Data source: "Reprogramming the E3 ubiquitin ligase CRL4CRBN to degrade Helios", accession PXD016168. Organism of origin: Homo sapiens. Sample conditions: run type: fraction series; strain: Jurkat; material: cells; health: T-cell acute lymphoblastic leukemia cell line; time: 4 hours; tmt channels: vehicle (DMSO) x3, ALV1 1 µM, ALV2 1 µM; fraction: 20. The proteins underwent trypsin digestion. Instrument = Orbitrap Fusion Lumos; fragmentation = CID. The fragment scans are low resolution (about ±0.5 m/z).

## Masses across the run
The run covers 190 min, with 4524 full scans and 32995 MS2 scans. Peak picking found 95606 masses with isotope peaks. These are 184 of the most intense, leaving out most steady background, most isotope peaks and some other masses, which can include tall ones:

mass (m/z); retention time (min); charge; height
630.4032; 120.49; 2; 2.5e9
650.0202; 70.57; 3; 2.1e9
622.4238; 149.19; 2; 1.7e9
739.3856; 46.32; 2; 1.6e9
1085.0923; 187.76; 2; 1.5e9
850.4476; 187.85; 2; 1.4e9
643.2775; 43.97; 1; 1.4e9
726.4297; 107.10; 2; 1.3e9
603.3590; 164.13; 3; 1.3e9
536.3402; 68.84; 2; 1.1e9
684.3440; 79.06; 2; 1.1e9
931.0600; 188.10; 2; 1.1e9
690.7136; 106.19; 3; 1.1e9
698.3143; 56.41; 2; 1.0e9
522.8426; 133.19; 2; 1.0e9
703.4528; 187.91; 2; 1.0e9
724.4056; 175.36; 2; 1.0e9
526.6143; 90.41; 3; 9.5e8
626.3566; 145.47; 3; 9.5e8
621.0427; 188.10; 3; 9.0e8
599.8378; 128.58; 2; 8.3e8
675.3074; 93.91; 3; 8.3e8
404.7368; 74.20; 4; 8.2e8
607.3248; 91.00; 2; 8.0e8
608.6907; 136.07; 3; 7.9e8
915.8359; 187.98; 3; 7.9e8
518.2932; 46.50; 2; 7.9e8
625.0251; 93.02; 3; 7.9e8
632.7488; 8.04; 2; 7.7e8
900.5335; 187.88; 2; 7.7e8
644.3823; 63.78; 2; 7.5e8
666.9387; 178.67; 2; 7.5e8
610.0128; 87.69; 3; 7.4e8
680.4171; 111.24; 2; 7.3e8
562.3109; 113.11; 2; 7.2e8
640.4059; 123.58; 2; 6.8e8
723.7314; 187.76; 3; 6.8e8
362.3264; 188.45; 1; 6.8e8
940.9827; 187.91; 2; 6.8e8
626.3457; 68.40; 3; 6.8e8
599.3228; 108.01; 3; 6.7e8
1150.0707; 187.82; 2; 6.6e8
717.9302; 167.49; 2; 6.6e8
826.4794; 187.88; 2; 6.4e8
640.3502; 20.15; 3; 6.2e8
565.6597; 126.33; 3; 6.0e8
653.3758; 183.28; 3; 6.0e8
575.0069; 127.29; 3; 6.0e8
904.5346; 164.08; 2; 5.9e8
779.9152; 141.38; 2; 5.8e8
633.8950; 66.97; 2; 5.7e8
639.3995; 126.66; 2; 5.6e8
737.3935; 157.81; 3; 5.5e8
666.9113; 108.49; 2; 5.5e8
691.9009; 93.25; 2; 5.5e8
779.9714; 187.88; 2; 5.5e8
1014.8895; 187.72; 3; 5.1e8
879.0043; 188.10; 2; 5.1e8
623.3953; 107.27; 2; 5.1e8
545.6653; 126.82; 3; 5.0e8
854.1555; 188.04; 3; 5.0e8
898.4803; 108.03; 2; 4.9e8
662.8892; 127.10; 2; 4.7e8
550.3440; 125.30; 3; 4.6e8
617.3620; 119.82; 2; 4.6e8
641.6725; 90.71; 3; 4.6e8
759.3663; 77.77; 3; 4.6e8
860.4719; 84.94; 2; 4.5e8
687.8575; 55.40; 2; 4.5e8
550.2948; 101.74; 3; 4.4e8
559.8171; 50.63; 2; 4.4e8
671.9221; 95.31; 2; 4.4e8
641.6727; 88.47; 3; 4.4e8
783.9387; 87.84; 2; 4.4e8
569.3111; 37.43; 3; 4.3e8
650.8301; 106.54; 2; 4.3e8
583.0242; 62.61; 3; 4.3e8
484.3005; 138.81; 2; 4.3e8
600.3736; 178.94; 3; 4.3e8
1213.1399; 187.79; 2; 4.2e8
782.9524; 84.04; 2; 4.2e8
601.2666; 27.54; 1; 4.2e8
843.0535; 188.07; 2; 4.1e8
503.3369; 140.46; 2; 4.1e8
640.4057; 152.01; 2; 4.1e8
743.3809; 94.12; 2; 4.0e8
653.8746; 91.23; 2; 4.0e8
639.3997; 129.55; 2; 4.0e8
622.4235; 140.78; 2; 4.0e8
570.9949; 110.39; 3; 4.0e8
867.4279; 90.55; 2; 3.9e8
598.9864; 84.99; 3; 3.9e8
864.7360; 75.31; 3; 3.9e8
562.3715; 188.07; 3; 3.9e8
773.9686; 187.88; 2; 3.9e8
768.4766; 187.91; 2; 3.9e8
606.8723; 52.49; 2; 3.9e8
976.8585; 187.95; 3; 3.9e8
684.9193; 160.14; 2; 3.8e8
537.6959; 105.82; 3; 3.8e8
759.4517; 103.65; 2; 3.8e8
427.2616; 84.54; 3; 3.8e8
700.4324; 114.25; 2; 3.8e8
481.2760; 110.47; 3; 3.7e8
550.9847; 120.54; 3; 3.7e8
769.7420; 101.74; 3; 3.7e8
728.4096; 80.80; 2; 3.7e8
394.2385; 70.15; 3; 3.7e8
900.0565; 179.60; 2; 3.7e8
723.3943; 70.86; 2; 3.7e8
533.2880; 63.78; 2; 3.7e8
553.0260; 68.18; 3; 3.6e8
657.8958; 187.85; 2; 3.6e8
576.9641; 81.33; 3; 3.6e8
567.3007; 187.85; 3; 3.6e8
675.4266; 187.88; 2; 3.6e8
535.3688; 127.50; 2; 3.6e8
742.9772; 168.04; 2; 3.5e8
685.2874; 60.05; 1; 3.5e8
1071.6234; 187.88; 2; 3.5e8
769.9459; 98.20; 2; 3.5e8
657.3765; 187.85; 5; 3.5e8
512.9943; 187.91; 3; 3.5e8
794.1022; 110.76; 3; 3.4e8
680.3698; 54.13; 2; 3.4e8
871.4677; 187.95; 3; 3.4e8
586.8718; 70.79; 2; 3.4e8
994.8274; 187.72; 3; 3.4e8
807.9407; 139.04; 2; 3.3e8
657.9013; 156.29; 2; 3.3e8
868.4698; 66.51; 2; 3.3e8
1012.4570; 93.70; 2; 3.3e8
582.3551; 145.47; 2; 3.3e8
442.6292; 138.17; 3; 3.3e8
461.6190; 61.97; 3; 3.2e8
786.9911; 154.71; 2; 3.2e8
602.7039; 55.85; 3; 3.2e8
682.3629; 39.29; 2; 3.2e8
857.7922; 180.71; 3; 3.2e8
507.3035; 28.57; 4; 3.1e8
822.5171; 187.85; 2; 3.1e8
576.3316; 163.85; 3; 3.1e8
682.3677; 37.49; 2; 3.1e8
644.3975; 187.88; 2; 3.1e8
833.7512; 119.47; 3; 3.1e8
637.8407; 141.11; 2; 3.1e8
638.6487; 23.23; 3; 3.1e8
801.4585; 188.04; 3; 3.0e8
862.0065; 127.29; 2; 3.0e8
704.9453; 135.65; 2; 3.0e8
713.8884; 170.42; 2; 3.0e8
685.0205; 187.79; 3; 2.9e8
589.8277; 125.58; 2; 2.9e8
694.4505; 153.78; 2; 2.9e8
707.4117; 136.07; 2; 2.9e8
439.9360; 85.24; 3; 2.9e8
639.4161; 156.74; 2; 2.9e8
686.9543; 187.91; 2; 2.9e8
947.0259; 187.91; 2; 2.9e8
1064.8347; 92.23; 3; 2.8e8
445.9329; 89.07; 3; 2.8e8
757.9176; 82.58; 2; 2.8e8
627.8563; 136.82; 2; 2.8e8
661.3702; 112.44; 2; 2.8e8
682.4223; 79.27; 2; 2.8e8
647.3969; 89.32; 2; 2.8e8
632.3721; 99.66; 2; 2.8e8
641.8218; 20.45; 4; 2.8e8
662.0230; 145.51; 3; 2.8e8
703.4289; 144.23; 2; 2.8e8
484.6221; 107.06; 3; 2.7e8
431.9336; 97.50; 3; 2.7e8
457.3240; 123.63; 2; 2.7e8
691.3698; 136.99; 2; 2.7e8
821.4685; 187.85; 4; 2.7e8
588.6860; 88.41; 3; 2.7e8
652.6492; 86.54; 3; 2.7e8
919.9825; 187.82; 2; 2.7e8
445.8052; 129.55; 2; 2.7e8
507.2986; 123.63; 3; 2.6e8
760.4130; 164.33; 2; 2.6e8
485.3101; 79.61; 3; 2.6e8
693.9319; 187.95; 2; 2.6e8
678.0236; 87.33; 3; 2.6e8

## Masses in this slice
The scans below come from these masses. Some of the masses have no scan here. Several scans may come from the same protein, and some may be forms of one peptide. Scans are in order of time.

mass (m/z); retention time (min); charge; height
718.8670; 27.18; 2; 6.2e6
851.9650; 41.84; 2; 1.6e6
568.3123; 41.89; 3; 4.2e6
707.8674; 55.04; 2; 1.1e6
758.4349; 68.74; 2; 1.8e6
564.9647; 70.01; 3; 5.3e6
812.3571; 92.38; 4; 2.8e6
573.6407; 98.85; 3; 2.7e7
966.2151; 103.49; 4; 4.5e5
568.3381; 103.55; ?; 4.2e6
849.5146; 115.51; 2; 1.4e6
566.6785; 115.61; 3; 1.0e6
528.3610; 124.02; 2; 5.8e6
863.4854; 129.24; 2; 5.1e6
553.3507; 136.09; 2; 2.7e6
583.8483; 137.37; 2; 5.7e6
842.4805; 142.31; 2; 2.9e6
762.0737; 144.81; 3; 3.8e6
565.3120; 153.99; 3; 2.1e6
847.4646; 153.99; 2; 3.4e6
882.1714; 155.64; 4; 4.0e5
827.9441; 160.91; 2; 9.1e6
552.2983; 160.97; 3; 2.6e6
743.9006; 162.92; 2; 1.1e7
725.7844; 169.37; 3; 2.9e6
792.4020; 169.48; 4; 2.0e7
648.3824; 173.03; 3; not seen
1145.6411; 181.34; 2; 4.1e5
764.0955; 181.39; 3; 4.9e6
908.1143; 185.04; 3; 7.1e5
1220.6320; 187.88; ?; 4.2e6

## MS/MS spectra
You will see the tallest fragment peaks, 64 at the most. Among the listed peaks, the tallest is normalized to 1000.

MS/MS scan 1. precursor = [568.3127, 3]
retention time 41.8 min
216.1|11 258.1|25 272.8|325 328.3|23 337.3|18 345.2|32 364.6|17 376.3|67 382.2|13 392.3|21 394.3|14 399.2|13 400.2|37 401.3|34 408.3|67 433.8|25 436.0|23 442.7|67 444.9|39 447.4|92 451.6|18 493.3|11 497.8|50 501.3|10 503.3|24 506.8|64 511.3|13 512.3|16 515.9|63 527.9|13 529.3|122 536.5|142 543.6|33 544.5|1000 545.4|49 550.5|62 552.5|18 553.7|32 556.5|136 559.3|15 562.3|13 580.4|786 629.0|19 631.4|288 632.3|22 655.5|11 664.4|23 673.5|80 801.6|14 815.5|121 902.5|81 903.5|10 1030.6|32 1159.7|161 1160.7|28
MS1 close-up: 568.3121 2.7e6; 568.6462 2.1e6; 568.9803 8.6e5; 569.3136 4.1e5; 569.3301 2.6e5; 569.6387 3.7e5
Best match: (+229.16)-LC(+57.02)QPSSQEPAK(+229.16)
Confidence in the match: secure, 99%
Competing matches: -
From: Nucleolar pre-ribosomal-associated protein 1 (URB1, O60287)
Interpreted peaks: 376.3 y1 +K(+229.16); 447.4 y2 +A; 544.5 y3 +P; 272.8 y3++; 673.5 y4 +E; 801.6 y5 +Q; 444.9 y6++ +S; 503.3 b2 +(+229.16)-LC(+57.02); 631.4 b3 +Q; 815.5 b5 +PS; 408.3 b5++; 902.5 b6 +S; 1030.6 b7 +Q; 515.9 b7++; 1159.7 b8 +E; 580.4 b8++; 664.4 b10++ +PA; 392.3 y5-H2O++; 436.0 y6-H2O++; 506.8 b7-H2O++; 545.4 y3 13C; 632.3 b3 13C; 903.5 b6 13C; 1160.7 b8 13C

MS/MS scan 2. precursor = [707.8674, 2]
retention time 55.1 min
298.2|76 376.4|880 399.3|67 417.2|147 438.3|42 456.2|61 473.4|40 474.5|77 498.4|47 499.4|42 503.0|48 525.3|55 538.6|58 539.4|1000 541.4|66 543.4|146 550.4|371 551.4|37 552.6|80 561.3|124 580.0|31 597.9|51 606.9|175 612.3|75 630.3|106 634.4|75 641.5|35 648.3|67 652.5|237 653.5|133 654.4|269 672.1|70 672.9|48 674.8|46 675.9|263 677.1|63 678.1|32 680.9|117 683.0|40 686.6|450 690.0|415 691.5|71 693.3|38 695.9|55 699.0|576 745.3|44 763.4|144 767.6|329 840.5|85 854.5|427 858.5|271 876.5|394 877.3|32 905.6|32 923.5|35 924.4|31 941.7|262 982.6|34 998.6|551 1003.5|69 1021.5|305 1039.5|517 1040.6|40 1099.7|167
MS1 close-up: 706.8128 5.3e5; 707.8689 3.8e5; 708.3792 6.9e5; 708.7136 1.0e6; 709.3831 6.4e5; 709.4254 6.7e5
Best match: DSLTGSSDLYK(+229.16)
Confidence in the match: secure, 99%
Competing matches: -
From: Pumilio homolog 1 (PUM1, Q14671)
Interpreted peaks: 376.4 y1 +K(+229.16); 539.4 y2 +Y; 652.5 y3 +L; 767.6 y4 +D; 854.5 y5 +S; 941.7 y6 +S; 998.6 y7 +G; 1099.7 y8 +T; 550.4 y8++; 606.9 y9++ +L; 417.2 b4; 561.3 b6 +GS; 648.3 b7 +S; 763.4 b8 +D; 876.5 b9 +L; 1039.5 b10 +Y; 923.5 y6-H2O; 298.2 b3-H2O; 399.3 b4-H2O; 456.2 b5-H2O; 543.4 b6-H2O; 630.3 b7-H2O; 745.3 b8-H2O; 858.5 b9-H2O; 1021.5 b10-H2O; 699.0 parent-H2O++; 653.5 y3 13C; 877.3 b9 13C; 1040.6 b10 13C

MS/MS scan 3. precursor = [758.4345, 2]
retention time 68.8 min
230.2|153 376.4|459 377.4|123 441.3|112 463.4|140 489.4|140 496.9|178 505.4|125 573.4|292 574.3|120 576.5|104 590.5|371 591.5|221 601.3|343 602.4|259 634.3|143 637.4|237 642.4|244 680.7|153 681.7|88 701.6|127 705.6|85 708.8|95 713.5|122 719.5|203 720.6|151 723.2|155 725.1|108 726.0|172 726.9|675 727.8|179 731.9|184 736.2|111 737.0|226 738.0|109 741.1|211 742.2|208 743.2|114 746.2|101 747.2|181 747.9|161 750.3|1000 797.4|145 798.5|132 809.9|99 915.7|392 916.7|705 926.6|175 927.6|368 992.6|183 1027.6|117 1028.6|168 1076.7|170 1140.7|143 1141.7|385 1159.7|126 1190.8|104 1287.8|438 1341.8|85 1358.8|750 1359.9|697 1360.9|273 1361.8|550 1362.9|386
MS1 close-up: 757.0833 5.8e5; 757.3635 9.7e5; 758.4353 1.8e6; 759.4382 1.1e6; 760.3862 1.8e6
Best match: (+229.16)-PNC(+57.02)PVETLK(+229.16)
Confidence in the match: secure, 99%
Competing matches: -
From: Cyclin-dependent kinase 7 (CDK7, P50613)
Interpreted peaks: 376.4 y1 +K(+229.16); 489.4 y2 +L; 590.5 y3 +T; 719.5 y4 +E; 915.7 y6 +PV; 441.3 b2 +(+229.16)-PN; 601.3 b3 +C(+57.02); 797.4 b5 +PV; 926.6 b6 +E; 1027.6 b7 +T; 1140.7 b8 +L; 701.6 y4-H2O; 573.4 a3; 377.4 y1 13C

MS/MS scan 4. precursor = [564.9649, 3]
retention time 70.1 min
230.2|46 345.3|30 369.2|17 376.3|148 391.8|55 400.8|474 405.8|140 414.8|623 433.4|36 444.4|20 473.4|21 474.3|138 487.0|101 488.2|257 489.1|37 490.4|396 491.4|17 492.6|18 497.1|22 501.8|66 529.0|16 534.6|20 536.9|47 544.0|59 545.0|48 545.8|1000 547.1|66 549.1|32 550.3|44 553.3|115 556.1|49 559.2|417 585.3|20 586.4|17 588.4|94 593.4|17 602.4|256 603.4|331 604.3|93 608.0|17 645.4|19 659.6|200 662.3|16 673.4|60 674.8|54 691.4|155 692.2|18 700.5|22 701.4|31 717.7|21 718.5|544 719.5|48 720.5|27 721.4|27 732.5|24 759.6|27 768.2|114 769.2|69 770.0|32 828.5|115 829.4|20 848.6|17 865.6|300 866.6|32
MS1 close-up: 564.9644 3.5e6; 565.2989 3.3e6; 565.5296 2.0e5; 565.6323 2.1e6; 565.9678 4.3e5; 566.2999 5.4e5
Best match: (+229.16)-DVC(+57.02)SHFDLNK(+229.16)
Confidence in the match: secure, 99%
Competing matches: -
From: Nucleolar pre-ribosomal-associated protein 1 (URB1, O60287)
Interpreted peaks: 376.3 y1 +K(+229.16); 490.4 y2 +N; 603.4 y3 +L; 718.5 y4 +D; 865.6 y5 +F; 433.4 y5++; 501.8 y6++ +H; 674.8 y9++ +VC(+57.02)S; 345.3 b1 +(+229.16)-D; 691.4 b4 +VC(+57.02)S; 828.5 b5 +H; 414.8 b5++; 488.2 b6++ +F; 602.4 b8++ +DL; 659.6 b9++ +N; 473.4 y2-NH3; 700.5 y4-H2O; 701.4 y4-NH3; 673.4 b4-H2O; 405.8 b5-H2O++; 559.2 parent-H2O+++; 491.4 y2 13C; 692.2 b4 13C; 719.5 y4 13C; 829.4 b5 13C; 866.6 y5 13C

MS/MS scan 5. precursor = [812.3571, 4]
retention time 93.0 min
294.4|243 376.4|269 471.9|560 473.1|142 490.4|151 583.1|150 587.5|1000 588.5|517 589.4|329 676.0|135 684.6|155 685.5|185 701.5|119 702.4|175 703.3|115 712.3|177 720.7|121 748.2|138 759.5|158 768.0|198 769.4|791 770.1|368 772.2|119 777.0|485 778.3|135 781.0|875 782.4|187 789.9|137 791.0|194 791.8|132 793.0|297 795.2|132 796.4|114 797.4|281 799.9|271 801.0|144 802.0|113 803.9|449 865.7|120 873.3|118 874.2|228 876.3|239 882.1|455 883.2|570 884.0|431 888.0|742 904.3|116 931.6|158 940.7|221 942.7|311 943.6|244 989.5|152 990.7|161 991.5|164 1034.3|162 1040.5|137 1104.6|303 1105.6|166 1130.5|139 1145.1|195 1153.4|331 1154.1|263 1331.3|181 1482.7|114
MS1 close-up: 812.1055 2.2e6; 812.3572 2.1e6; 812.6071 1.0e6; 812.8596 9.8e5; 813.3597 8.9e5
Best match: unknown

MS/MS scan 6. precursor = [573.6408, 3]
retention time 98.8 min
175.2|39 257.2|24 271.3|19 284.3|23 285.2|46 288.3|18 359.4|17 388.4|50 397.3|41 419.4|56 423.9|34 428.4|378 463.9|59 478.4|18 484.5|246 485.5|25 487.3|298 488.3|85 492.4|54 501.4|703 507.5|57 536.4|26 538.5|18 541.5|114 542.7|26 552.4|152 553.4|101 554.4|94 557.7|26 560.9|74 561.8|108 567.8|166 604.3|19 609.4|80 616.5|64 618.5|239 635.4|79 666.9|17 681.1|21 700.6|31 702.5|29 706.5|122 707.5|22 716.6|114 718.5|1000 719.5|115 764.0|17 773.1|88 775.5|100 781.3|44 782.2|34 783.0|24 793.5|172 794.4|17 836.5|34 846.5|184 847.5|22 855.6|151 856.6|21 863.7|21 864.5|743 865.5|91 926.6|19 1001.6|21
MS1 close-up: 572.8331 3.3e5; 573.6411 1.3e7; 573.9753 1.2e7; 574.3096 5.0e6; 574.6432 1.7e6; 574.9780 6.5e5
Best match: (+229.16)-EEFASAHFSPVLR
Confidence in the match: secure, 99%
Competing matches: -
From: Telomere length regulation protein TEL2 homolog (TELO2, Q9Y4R8)
Interpreted peaks: 175.2 y1 +R; 288.3 y2 +L; 484.5 y4 +PV; 718.5 y6 +FS; 855.6 y7 +H; 428.4 y7++; 926.6 y8 +A; 463.9 y8++; 507.5 y9++ +S; 616.5 y11++ +FA; 681.1 y12++ +E; 635.4 b3 +(+229.16)-EEF; 706.5 b4 +A; 793.5 b5 +S; 864.5 b6 +A; 1001.6 b7 +H; 501.4 b7++; 618.5 b9++ +FS; 716.6 b11++ +PV; 773.1 b12++ +L; 700.6 y6-H2O; 419.4 y7-H2O++; 775.5 b5-H2O; 846.5 b6-H2O; 423.9 b6-H2O++; 492.4 b7-H2O++; 609.4 b9-H2O++; 567.8 parent-H2O+++; 485.5 y4 13C; 719.5 y6 13C; 794.4 b5 13C; 847.5 b6-H2O 13C; 856.6 y7 13C; 865.5 b6 13C

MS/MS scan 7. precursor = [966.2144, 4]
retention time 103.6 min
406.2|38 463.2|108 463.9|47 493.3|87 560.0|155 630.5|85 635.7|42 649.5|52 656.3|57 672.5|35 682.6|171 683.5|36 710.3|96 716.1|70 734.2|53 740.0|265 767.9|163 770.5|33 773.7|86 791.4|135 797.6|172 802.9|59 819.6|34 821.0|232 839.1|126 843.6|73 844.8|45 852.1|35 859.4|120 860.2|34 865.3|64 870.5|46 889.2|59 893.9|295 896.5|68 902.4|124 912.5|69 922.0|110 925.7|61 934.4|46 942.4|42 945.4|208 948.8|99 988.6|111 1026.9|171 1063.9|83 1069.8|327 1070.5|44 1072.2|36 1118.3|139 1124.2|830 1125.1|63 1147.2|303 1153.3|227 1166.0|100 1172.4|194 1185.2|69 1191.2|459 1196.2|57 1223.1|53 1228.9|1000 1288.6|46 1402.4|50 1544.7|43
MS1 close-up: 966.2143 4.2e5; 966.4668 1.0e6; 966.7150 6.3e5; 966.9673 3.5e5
Best match: (+229.16)-K(+229.16)S(+79.97)PATPQAK(+229.16)PDGVTATAADEEEDEYSGGLC(+57.02)
Confidence in the match: uncertain, 55%
Competing matches: (+229.16)-K(+229.16)SPAT(+79.97)PQAK(+229.16)PDGVTATAADEEEDEYSGGLC(+57.02), uncertain, 40%
The doubt is over which residue is modified.
From: Gamma-soluble NSF attachment protein (NAPG, Q99747)
Interpreted peaks, assuming the first: 406.2 y4; 493.3 y5 +S; 656.3 y6 +Y; 1402.4 y12; 1544.7 y14 +AA; 740.0 b15+++; 773.7 b16+++ +T; 821.0 b18+++ +AA; 859.4 b19+++ +D; 902.4 b20+++ +E; 988.6 b22+++ +EE; 1026.9 b23+++ +D; 1069.8 b24+++ +E; 1124.2 b25+++ +Y; 1153.3 b26+++ +S; 1191.2 b28+++ +GG; 1228.9 b29+++ +L; 925.7 b5-H3PO4; 463.2 b5-H3PO4++; 1147.2 b26-H2O+++; 945.4 b21+++ or b11++

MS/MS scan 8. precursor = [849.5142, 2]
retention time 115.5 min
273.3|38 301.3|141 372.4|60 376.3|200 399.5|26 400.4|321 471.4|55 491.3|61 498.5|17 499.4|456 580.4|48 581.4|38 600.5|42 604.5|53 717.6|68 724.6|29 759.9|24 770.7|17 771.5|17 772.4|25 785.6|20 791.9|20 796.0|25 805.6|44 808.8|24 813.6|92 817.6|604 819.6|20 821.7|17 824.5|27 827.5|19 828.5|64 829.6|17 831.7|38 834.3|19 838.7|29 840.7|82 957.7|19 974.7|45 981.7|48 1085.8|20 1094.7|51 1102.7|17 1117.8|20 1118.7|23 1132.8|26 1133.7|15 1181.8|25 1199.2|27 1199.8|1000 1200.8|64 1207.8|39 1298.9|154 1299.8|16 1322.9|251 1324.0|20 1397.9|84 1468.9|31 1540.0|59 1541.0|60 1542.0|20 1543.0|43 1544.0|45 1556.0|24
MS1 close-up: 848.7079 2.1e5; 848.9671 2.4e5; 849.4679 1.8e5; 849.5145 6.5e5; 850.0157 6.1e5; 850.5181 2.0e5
Best match: (+229.16)-AVVPQQELLDK(+229.16)
Confidence in the match: secure, 99%
Competing matches: -
From: Zinc finger MYM-type protein 6 (ZMYM6, O95789)
Interpreted peaks: 376.3 y1 +K(+229.16); 491.3 y2 +D; 604.5 y3 +L; 717.6 y4 +L; 974.7 y6 +QE; 1199.8 y8 +PQ; 600.5 y8++; 1298.9 y9 +V; 1397.9 y10 +V; 301.3 b1 +(+229.16)-A; 400.4 b2 +V; 499.4 b3 +V; 724.6 b5 +PQ; 981.7 b7 +QE; 1094.7 b8 +L; 1207.8 b9 +L; 1322.9 b10 +D; 828.5 y5-H2O; 957.7 y6-NH3; 1085.8 y7-NH3; 1181.8 y8-H2O; 273.3 a1; 372.4 a2; 471.4 a3; 824.5 a6; 840.7 parent-H2O++; 1200.8 y8 13C; 1299.8 y9 13C; 1324.0 b10 13C

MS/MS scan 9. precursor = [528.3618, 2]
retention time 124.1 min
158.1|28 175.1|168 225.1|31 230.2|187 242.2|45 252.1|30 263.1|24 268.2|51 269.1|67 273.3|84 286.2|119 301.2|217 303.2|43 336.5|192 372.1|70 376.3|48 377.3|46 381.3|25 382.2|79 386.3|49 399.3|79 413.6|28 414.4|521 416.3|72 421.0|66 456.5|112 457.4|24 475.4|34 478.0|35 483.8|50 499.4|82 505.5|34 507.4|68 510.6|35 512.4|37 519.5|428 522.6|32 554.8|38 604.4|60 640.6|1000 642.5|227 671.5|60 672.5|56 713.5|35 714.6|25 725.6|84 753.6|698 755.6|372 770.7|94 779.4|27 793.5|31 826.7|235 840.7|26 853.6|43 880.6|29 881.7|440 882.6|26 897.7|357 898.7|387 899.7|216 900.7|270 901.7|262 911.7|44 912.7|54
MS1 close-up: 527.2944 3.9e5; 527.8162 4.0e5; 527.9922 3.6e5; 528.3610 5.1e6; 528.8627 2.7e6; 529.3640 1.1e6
Best match: (+229.16)-ALLLLQR
Confidence in the match: probable, 95%
Competing matches: -
From: Telomere length regulation protein TEL2 homolog (TELO2, Q9Y4R8)
Interpreted peaks: 175.1 y1 +R; 303.2 y2 +Q; 416.3 y3 +L; 642.5 y5 +LL; 755.6 y6 +L; 301.2 b1 +(+229.16)-A; 414.4 b2 +L; 640.6 b4 +LL; 753.6 b5 +L; 881.7 b6 +Q; 286.2 y2-NH3; 399.3 y3-NH3; 512.4 y4-NH3; 273.3 a1; 386.3 a2; 499.4 a3; 853.6 a6; 519.5 parent-H2O++; 882.6 b6 13C

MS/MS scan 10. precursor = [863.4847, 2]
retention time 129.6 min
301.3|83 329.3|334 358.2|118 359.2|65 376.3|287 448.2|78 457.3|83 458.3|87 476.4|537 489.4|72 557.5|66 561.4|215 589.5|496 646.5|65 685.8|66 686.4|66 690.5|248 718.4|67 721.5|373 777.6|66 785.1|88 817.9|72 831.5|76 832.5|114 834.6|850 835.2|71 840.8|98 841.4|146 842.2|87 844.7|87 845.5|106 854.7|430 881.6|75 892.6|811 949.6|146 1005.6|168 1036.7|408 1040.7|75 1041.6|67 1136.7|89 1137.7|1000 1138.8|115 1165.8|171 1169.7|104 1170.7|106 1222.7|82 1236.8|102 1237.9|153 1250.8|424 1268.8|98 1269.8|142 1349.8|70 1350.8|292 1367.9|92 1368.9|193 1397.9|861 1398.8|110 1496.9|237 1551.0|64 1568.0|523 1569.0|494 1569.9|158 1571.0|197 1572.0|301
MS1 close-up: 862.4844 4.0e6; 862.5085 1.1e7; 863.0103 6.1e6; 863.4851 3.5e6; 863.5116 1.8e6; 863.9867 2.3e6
Best match: (+229.16)-VFITSDLC(+57.02)GQK(+229.16)
Confidence in the match: secure, 99%
Competing matches: -
From: Anaphase-promoting complex subunit 1 (ANAPC1, Q9H1A4)
Interpreted peaks: 376.3 y1 +K(+229.16); 561.4 y3 +GQ; 721.5 y4 +C(+57.02); 834.6 y5 +L; 949.6 y6 +D; 1036.7 y7 +S; 1137.7 y8 +T; 1250.8 y9 +I; 1397.9 y10 +F; 329.3 b1 +(+229.16)-V; 476.4 b2 +F; 589.5 b3 +I; 690.5 b4 +T; 777.6 b5 +S; 892.6 b6 +D; 1005.6 b7 +L; 1165.8 b8 +C(+57.02); 1222.7 b9 +G; 1350.8 b10 +Q; 458.3 b2-H2O; 301.3 a1; 854.7 parent-H2O++; 1138.8 y8 13C; 1398.8 y10 13C

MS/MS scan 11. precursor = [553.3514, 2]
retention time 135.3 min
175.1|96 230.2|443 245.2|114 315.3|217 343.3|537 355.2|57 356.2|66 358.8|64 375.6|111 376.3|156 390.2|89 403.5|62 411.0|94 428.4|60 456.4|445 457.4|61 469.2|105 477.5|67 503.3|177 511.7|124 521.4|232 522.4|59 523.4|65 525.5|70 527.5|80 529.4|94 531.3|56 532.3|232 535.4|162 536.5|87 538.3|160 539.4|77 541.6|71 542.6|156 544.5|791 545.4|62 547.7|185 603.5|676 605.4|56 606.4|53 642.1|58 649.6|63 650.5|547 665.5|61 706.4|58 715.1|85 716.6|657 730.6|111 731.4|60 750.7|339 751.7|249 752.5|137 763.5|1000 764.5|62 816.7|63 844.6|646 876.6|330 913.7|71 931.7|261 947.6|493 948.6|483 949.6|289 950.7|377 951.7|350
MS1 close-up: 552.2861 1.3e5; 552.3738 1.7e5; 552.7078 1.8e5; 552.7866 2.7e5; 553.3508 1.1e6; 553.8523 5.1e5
Best match: (+229.16)-LLFLQSR
Confidence in the match: secure, 99%
Competing matches: -
From: Telomere length regulation protein TEL2 homolog (TELO2, Q9Y4R8)
Interpreted peaks: 175.1 y1 +R; 390.2 y3 +QS; 503.3 y4 +L; 650.5 y5 +F; 763.5 y6 +L; 343.3 b1 +(+229.16)-L; 456.4 b2 +L; 603.5 b3 +F; 716.6 b4 +L; 844.6 b5 +Q; 931.7 b6 +S; 245.2 y2-NH3; 913.7 b6-H2O; 315.3 a1; 428.4 a2; 816.7 a5; 544.5 parent-H2O++; 457.4 b2 13C; 764.5 y6 13C

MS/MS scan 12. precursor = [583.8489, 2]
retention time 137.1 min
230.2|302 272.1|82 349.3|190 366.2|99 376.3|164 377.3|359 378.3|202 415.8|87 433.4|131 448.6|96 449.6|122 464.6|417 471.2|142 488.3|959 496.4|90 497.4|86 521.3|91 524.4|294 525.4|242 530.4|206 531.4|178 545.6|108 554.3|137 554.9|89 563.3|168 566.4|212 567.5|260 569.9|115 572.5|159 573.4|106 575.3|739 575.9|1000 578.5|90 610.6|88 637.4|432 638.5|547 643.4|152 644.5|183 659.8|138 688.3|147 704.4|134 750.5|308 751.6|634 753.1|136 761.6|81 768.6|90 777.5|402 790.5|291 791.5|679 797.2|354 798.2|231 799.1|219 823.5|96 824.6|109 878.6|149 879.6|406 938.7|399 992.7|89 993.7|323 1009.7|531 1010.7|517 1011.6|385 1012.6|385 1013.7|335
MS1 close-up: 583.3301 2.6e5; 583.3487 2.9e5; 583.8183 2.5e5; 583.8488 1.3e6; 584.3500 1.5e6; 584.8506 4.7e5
Best match: (+229.16)-FFILQNR
Confidence in the match: secure, 99%
Competing matches: -
From: Zinc finger C3H1 domain-containing protein (ZFC3H1, O60293)
Interpreted peaks: 530.4 y4; 643.4 y5 +I; 790.5 y6 +F; 377.3 b1 +(+229.16)-F; 524.4 b2 +F; 637.4 b3 +I; 750.5 b4 +L; 878.6 b5 +Q; 992.7 b6 +N; 272.1 y2-NH3; 349.3 a1; 496.4 a2; 575.3 parent-H2O++

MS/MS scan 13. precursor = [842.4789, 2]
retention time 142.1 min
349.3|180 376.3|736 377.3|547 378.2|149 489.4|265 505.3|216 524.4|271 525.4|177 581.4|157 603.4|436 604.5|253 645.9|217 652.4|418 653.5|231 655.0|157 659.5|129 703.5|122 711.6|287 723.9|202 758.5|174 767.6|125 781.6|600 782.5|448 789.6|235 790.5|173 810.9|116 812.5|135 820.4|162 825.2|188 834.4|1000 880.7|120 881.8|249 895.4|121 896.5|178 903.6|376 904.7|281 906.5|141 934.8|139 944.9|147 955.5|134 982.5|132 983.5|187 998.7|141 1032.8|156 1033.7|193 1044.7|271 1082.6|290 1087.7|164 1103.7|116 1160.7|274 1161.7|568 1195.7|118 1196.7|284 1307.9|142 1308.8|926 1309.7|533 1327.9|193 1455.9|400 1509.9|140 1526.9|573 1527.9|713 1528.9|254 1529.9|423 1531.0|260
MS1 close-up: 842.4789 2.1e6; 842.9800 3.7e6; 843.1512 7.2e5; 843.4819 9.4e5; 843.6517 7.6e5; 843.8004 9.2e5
Best match: (+229.16)-FFGAENSVNLK(+229.16)
Confidence in the match: secure, 99%
Competing matches: -
From: Phytanoyl-CoA dioxygenase, peroxisomal (PHYH, O14832)
Interpreted peaks: 376.3 y1 +K(+229.16); 489.4 y2 +L; 603.4 y3 +N; 789.6 y5 +SV; 903.6 y6 +N; 1032.8 y7 +E; 1103.7 y8 +A; 1160.7 y9 +G; 1307.9 y10 +F; 524.4 b2 +(+229.16)-FF; 581.4 b3 +G; 652.4 b4 +A; 781.6 b5 +E; 895.4 b6 +N; 982.5 b7 +S; 1195.7 b9 +VN; 1308.8 b10 +L; 349.3 a1; 834.4 parent-NH3++; 653.5 b4 13C; 1309.7 b10 13C

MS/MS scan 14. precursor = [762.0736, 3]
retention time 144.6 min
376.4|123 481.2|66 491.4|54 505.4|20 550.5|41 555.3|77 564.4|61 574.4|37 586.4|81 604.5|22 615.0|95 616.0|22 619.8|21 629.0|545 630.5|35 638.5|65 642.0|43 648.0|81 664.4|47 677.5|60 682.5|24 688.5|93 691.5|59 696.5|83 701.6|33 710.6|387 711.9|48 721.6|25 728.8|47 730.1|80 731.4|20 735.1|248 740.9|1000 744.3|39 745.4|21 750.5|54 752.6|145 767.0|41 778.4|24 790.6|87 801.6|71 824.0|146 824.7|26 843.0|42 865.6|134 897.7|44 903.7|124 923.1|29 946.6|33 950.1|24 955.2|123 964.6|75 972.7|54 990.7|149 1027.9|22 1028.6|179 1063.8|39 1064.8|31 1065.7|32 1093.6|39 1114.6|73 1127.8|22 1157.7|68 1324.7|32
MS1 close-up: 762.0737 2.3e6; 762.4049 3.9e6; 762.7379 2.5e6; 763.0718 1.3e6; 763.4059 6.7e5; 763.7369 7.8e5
Best match: (+229.16)-VSNFLLSHEYLNM(+15.99)DK(+229.16)
Confidence in the match: secure, 99%
Competing matches: -
From: Nucleolar pre-ribosomal-associated protein 1 (URB1, O60287)
Interpreted peaks: 376.4 y1 +K(+229.16); 491.4 y2 +D; 638.5 y3 +M(+15.99); 752.6 y4 +N; 865.6 y5 +L; 1028.6 y6 +Y; 1157.7 y7 +E; 648.0 y8++ +H; 691.5 y9++ +S; 677.5 b4; 790.6 b5 +L; 903.7 b6 +L; 990.7 b7 +S; 1127.8 b8 +H; 564.4 b8++; 629.0 b9++ +E; 710.6 b10++ +Y; 824.0 b12++ +LN; 897.7 b13++ +M(+15.99); 955.2 b14++ +D; 972.7 b7-H2O

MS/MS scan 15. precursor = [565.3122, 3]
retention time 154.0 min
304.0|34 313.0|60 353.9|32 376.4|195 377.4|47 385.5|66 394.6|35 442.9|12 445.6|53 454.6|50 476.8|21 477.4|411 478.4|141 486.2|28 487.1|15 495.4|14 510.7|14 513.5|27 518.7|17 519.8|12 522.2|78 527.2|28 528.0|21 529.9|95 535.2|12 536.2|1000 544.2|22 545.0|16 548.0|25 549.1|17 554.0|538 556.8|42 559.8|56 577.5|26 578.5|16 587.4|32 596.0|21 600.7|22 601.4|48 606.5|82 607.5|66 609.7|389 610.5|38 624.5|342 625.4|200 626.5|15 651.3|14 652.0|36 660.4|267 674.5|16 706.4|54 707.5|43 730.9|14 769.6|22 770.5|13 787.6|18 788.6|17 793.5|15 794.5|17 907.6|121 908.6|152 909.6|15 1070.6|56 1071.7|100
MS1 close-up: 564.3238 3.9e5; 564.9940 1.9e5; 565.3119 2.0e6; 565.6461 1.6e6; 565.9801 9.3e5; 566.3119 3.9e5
Best match: (+229.16)-SFLESNYFTK(+229.16)
Confidence in the match: secure, 99%
Competing matches: -
From: Zinc finger C3H1 domain-containing protein (ZFC3H1, O60293)
Interpreted peaks: 376.4 y1 +K(+229.16); 477.4 y2 +T; 624.5 y3 +F; 577.5 b3 +(+229.16)-SFL; 706.4 b4 +E; 793.5 b5 +S; 907.6 b6 +N; 1070.6 b7 +Y; 536.2 b7++; 609.7 b8++ +F; 606.5 y3-H2O; 769.6 y4-H2O; 377.4 y1 13C; 478.4 y2 13C; 770.5 y4-H2O 13C

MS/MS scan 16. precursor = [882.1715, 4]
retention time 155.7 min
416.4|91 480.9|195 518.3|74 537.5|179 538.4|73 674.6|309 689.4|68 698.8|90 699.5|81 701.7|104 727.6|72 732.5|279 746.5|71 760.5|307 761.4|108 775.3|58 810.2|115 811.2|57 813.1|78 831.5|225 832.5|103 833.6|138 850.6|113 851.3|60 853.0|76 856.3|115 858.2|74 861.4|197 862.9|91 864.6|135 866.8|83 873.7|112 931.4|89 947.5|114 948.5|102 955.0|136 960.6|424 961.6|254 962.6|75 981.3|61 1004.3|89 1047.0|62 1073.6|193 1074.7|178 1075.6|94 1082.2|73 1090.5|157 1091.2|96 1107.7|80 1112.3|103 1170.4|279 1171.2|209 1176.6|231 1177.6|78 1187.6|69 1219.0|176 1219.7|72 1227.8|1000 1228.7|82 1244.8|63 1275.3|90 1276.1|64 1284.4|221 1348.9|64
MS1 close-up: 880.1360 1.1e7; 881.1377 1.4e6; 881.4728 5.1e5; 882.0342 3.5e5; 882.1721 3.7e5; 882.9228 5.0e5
Best match: (+229.16)-DTEGGAAEINC(+57.02)N(+0.98)GVIEVINYTQNSNNETLR
Confidence in the match: outside chance, 30%
Competing matches: (+229.16)-DTEGGAAEINC(+57.02)NGVIEVIN(+0.98)YTQNSNNETLR, outside chance, 5%
The doubt is over which residue is modified.
From: SRSF protein kinase 1 (SRPK1, Q96SB4), if the peptide is right
Interpreted peaks, assuming the first: 518.3 y4; 746.5 y6 +NN; 947.5 y8 +NS; 1176.6 y10 +TQ; 727.6 y12++ +NY; 955.0 y16++; 1004.3 y17++ +V; 1090.5 y19++ +N(+0.98)G; 1170.4 y20++ +C(+57.02); 689.4 b5; 760.5 b6 +A; 831.5 b7 +A; 416.4 b7++; 960.6 b8 +E; 1073.6 b9 +I; 1187.6 b10 +N; 674.6 b11++ +C(+57.02); 866.8 b15++; 833.6 y7 or y14++; 761.4 b6 13C; 832.5 b7 13C; 961.6 b8 13C; 1177.6 y10 13C

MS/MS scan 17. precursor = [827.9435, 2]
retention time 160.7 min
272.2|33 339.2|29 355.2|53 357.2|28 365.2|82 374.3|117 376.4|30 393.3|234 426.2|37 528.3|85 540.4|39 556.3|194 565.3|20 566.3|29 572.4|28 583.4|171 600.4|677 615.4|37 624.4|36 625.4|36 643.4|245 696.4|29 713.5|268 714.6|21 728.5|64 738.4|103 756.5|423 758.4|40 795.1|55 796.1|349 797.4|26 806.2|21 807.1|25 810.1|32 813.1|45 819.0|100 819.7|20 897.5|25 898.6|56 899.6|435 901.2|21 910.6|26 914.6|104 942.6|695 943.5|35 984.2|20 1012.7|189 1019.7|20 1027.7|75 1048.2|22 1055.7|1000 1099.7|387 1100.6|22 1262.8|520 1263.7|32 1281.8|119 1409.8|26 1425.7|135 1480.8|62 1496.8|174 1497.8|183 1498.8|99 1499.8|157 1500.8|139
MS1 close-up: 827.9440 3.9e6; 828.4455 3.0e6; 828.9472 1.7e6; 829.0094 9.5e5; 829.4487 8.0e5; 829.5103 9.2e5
Best match: (+229.16)-YYSLWIPEQAR
Confidence in the match: secure, 99%
Competing matches: -
From: Nucleolar pre-ribosomal-associated protein 1 (URB1, O60287)
Interpreted peaks: 374.3 y3 +QAR; 600.4 y5 +PE; 713.5 y6 +I; 899.6 y7 +W; 1012.7 y8 +L; 1099.7 y9 +S; 1262.8 y10 +Y; 393.3 b1 +(+229.16)-Y; 556.3 b2 +Y; 643.4 b3 +S; 756.5 b4 +L; 942.6 b5 +W; 1055.7 b6 +I; 1281.8 b8 +PE; 1409.8 b9 +Q; 1480.8 b10 +A; 583.4 y5-NH3; 696.4 y6-NH3; 738.4 b4-H2O; 365.2 a1; 528.3 a2; 615.4 a3; 728.5 a4; 914.6 a5; 1027.7 a6; 819.0 parent-H2O++; 714.6 y6 13C; 943.5 b5 13C; 1100.6 y9 13C

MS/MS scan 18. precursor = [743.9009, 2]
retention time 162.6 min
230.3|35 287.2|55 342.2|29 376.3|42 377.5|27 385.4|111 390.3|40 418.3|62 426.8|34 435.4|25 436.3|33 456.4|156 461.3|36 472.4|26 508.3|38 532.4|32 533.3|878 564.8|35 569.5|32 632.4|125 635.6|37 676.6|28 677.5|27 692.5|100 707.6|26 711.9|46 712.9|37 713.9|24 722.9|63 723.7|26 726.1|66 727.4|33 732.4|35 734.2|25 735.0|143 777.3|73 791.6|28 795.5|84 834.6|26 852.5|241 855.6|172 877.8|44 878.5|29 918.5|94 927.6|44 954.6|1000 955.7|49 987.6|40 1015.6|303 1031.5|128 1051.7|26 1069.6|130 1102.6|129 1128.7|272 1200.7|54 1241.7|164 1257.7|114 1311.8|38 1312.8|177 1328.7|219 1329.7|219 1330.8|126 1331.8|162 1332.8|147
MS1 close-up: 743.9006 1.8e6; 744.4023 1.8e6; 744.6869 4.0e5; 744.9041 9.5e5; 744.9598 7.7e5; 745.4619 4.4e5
Best match: (+229.16)-GMDVYGYLLAR
Confidence in the match: secure, 99%
Competing matches: -
From: Anaphase-promoting complex subunit 7 (ANAPC7, Q9UJX3)
Interpreted peaks: 472.4 y4; 635.6 y5 +Y; 692.5 y6 +G; 855.6 y7 +Y; 954.6 y8 +V; 1069.6 y9 +D; 1200.7 y10 +M; 287.2 b1 +(+229.16)-G; 418.3 b2 +M; 533.3 b3 +D; 632.4 b4 +V; 795.5 b5 +Y; 852.5 b6 +G; 1015.6 b7 +Y; 1128.7 b8 +L; 1241.7 b9 +L; 1312.8 b10 +A; 342.2 y3-NH3; 1051.7 y9-H2O; 834.6 b6-H2O; 390.3 a2; 987.6 a7; 735.0 parent-H2O++; 955.7 y8 13C

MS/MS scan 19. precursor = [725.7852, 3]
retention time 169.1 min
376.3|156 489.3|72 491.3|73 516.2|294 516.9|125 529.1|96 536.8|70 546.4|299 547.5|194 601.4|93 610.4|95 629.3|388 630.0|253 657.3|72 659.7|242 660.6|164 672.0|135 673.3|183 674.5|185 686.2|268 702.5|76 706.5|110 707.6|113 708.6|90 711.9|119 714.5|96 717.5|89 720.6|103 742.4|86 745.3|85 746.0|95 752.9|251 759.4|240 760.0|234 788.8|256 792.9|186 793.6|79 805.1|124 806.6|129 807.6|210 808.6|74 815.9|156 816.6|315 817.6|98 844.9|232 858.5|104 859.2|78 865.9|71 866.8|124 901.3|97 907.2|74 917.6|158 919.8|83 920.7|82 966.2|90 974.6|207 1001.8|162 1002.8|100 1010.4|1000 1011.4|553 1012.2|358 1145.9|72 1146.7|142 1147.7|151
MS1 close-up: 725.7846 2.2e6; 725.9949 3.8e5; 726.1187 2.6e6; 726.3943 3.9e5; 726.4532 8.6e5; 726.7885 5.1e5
Best match: (+229.16)-NTVEK(+229.16)PELFLGLK(+229.16)
Confidence in the match: secure, 99%
Competing matches: -
From: Zinc finger C3H1 domain-containing protein (ZFC3H1, O60293)
Interpreted peaks: 376.3 y1 +K(+229.16); 489.3 y2 +L; 546.4 y3 +G; 806.6 y5 +FL; 919.8 y6 +L; 1145.9 y8 +PE; 816.6 y10++ +EK(+229.16); 865.9 y11++ +V; 673.3 b4; 629.3 b7++ +K(+229.16)PE; 759.4 b9++ +LF; 815.9 b10++ +L

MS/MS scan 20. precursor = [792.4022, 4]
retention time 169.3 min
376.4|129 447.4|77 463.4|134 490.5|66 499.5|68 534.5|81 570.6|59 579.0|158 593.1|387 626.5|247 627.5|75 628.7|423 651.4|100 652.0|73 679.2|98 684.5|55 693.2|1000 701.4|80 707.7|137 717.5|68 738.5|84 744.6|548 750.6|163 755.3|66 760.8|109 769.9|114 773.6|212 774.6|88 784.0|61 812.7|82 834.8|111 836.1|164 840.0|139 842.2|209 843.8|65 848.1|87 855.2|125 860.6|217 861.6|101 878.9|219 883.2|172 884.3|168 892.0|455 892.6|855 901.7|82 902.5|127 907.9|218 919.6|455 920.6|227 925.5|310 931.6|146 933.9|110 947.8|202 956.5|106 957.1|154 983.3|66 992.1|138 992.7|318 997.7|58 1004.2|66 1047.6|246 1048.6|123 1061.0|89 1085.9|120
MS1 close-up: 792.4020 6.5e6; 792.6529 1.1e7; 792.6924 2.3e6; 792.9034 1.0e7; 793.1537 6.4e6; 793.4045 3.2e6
Best match: (+229.16)-LFNISDQHAEPWVVSGC(+57.02)HSFYSK(+229.16)
Confidence in the match: secure, 99%
Competing matches: -
From: Anaphase-promoting complex subunit 7 (ANAPC7, Q9UJX3)
Interpreted peaks: 376.4 y1 +K(+229.16); 463.4 y2 +S; 626.5 y3 +Y; 773.6 y4 +F; 860.6 y5 +S; 997.7 y6 +H; 499.5 y6++; 651.4 y9++ +SGC(+57.02); 750.6 y11++ +VV; 843.8 y12++ +W; 892.0 y13++ +P; 956.5 y14++ +E; 992.1 y15++ +A; 490.5 b2 +(+229.16)-LF; 717.5 b4 +NI; 919.6 b6 +SD; 1047.6 b7 +Q; 593.1 b8++ +H; 628.7 b9++ +A; 693.2 b10++ +E; 933.9 b14++; 1085.9 b17++ +SGC(+57.02); 983.3 y15-H2O++; 834.8 b12++ or y12-H2O++; 627.5 y3 13C; 774.6 y4 13C; 861.6 y5 13C; 920.6 b6 13C; 1048.6 b7 13C

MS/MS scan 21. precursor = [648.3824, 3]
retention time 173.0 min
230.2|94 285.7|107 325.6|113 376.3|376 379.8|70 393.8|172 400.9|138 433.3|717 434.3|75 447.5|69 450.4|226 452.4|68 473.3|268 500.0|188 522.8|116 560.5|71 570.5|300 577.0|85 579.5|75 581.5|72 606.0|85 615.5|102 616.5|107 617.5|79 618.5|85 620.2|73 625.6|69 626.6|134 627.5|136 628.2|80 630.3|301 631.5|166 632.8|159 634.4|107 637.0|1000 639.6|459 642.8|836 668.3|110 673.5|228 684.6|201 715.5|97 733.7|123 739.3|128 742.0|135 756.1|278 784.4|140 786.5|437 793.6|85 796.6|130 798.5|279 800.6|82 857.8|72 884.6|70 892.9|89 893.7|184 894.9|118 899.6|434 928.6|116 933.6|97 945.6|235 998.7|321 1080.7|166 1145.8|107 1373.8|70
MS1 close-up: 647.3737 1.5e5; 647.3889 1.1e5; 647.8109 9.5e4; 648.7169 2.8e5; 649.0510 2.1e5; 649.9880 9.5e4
Best match: (+229.16)-MIQAILVFNNHGK(+229.16)
Confidence in the match: secure, 99%
Competing matches: -
From: AP-3 complex subunit sigma-2 (AP3S2, P59780)
Interpreted peaks: 376.3 y1 +K(+229.16); 433.3 y2 +G; 570.5 y3 +H; 684.6 y4 +N; 798.5 y5 +N; 945.6 y6 +F; 473.3 y6++; 522.8 y7++ +V; 579.5 y8++ +L; 673.5 b4; 786.5 b5 +I; 393.8 b5++; 899.6 b6 +L; 450.4 b6++; 998.7 b7 +V; 500.0 b7++; 1145.8 b8 +F; 630.3 b9++ +N; 1373.8 b10 +N; 756.1 b11++ +H; 784.4 b12++ +G; 642.8 parent-H2O+++; 434.3 y2 13C

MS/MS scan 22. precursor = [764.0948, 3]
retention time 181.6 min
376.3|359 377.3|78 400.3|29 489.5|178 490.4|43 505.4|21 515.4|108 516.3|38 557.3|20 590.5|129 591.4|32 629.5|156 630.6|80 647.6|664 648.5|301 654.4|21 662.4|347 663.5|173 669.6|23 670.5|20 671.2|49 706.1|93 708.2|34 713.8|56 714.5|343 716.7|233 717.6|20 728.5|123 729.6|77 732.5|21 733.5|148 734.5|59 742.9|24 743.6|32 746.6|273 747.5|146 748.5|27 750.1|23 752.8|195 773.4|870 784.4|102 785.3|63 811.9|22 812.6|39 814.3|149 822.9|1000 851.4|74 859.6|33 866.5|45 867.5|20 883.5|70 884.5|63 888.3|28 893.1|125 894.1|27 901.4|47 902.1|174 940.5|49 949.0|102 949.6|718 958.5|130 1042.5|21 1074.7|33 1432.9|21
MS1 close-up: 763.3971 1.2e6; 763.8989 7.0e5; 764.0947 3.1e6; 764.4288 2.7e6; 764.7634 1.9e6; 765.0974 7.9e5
Best match: (+229.16)-AVDFVPSEENNLVGTLK(+229.16)
Confidence in the match: secure, 99%
Competing matches: -
From: Pre-rRNA-processing protein TSR1 homolog (TSR1, Q2NL82)
Interpreted peaks: 376.3 y1 +K(+229.16); 489.5 y2 +L; 590.5 y3 +T; 647.6 y4 +G; 746.6 y5 +V; 859.6 y6 +L; 1432.9 y11; 400.3 b2 +(+229.16)-AV; 515.4 b3 +D; 662.4 b4 +F; 1074.7 b8; 716.7 b11++ +ENN; 773.4 b12++ +L; 822.9 b13++ +V; 901.4 b15++ +GT; 958.5 b16++ +L; 629.5 y4-H2O; 728.5 y5-H2O; 949.0 b16-H2O++; 733.5 a5; 377.3 y1 13C; 490.4 y2 13C; 516.3 b3 13C; 591.4 y3 13C; 630.6 y4-H2O 13C; 648.5 y4 13C; 663.5 b4 13C; 747.5 y5 13C

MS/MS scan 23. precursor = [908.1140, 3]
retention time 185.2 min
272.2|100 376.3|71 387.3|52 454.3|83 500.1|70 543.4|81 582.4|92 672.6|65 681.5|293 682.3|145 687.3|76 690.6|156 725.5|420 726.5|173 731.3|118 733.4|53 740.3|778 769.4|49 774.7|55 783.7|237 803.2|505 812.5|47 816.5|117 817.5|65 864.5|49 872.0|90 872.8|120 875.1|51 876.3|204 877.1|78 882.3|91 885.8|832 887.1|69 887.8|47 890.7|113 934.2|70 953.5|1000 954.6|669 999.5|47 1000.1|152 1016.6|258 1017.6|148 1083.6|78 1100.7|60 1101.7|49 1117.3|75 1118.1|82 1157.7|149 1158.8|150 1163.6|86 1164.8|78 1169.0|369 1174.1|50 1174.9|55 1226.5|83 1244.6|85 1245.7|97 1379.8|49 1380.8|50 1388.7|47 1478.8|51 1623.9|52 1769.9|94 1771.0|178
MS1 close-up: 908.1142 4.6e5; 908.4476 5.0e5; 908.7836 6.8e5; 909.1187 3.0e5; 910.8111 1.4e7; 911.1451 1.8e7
Best match: (+229.16)-QTEVETVM(+15.99)SEVSGFPMPQLDPR
Confidence in the match: secure, 99%
Competing matches: -
From: Bystin (BYSL, Q13895)
Interpreted peaks: 272.2 y2 +PR; 387.3 y3 +D; 725.5 y6 +PQL; 953.5 y8 +PM; 1100.7 y9 +F; 1157.7 y10 +G; 1244.6 y11 +S; 672.6 y12++ +V; 816.5 b5; 1016.6 b7 +TV; 1163.6 b8 +M(+15.99); 582.4 b8++; 1379.8 b10 +SE; 690.6 b10++; 1478.8 b11 +V; 740.3 b11++; 783.7 b12++ +S; 1769.9 b14 +GF; 885.8 b14++; 934.2 b15++ +P; 1169.0 b19++; 1226.5 b20++ +D; 1083.6 y9-NH3; 1174.1 y21-H2O++; 774.7 b12-H2O++; 803.2 b13-H2O++; 726.5 y6 13C; 817.5 b5 13C; 954.6 y8 13C; 1017.6 b7 13C; 1101.7 y9 13C; 1164.8 b8 13C; 1380.8 b10 13C

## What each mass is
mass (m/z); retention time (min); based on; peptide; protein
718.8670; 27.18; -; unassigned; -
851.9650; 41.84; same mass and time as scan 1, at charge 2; (+229.16)-LC(+57.02)QPSSQEPAK(+229.16); URB1
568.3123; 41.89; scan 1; (+229.16)-LC(+57.02)QPSSQEPAK(+229.16); URB1
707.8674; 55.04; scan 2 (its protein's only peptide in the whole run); DSLTGSSDLYK(+229.16); PUM1 (rests on one peptide)
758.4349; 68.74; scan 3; (+229.16)-PNC(+57.02)PVETLK(+229.16); CDK7
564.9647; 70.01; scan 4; (+229.16)-DVC(+57.02)SHFDLNK(+229.16); URB1
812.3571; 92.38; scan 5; unassigned; -
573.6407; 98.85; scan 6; (+229.16)-EEFASAHFSPVLR; TELO2
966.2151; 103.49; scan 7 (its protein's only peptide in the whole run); (+229.16)-K(+229.16)S(+79.97)PATPQAK(+229.16)PDGVTATAADEEEDEYSGGLC(+57.02) (site uncertain); NAPG (rests on one peptide)
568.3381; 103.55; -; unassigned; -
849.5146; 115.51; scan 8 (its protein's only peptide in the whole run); (+229.16)-AVVPQQELLDK(+229.16); ZMYM6 (rests on one peptide)
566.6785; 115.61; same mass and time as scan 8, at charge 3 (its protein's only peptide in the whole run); (+229.16)-AVVPQQELLDK(+229.16); ZMYM6 (rests on one peptide)
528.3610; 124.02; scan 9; (+229.16)-ALLLLQR; TELO2
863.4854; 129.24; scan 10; (+229.16)-VFITSDLC(+57.02)GQK(+229.16); ANAPC1
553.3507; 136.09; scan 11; (+229.16)-LLFLQSR; TELO2
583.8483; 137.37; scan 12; (+229.16)-FFILQNR; ZFC3H1
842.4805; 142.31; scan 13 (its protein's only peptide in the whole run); (+229.16)-FFGAENSVNLK(+229.16); PHYH (rests on one peptide)
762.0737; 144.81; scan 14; (+229.16)-VSNFLLSHEYLNM(+15.99)DK(+229.16); URB1
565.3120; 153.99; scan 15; (+229.16)-SFLESNYFTK(+229.16); ZFC3H1
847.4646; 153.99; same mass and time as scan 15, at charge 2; (+229.16)-SFLESNYFTK(+229.16); ZFC3H1
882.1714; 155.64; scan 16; (+229.16)-DTEGGAAEINC(+57.02)N(+0.98)GVIEVINYTQNSNNETLR (only a guess); SRPK1, if the peptide is right
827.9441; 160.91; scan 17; (+229.16)-YYSLWIPEQAR; URB1
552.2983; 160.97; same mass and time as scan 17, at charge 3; (+229.16)-YYSLWIPEQAR; URB1
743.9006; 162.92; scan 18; (+229.16)-GMDVYGYLLAR; ANAPC7
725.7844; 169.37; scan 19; (+229.16)-NTVEK(+229.16)PELFLGLK(+229.16); ZFC3H1
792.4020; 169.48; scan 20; (+229.16)-LFNISDQHAEPWVVSGC(+57.02)HSFYSK(+229.16); ANAPC7
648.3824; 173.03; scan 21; (+229.16)-MIQAILVFNNHGK(+229.16); AP3S2
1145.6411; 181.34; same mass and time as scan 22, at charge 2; (+229.16)-AVDFVPSEENNLVGTLK(+229.16); TSR1
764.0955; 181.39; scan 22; (+229.16)-AVDFVPSEENNLVGTLK(+229.16); TSR1
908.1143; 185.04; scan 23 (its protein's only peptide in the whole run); (+229.16)-QTEVETVM(+15.99)SEVSGFPMPQLDPR; BYSL (rests on one peptide)
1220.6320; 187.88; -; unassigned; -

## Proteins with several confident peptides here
- Scans 1, 4, 14 and 17: 4 peptides of Nucleolar pre-ribosomal-associated protein 1 (URB1, O60287). These scans cover residues 167-176, 858-868, 1752-1766 and 1899-1909 of its 2271 residues.
- Scans 6, 9 and 11: 3 peptides of Telomere length regulation protein TEL2 homolog (TELO2, Q9Y4R8). These scans cover residues 52-64, 303-309 and 820-826 of its 837 residues.
- Scans 12, 15 and 19: 3 peptides of Zinc finger C3H1 domain-containing protein (ZFC3H1, O60293). These scans cover residues 1046-1055, 1075-1087 and 1679-1685 of its 1989 residues.
- Scans 18 and 20: 2 peptides of Anaphase-promoting complex subunit 7 (ANAPC7, Q9UJX3). These scans cover residues 273-283 and 297-319 of its 565 residues.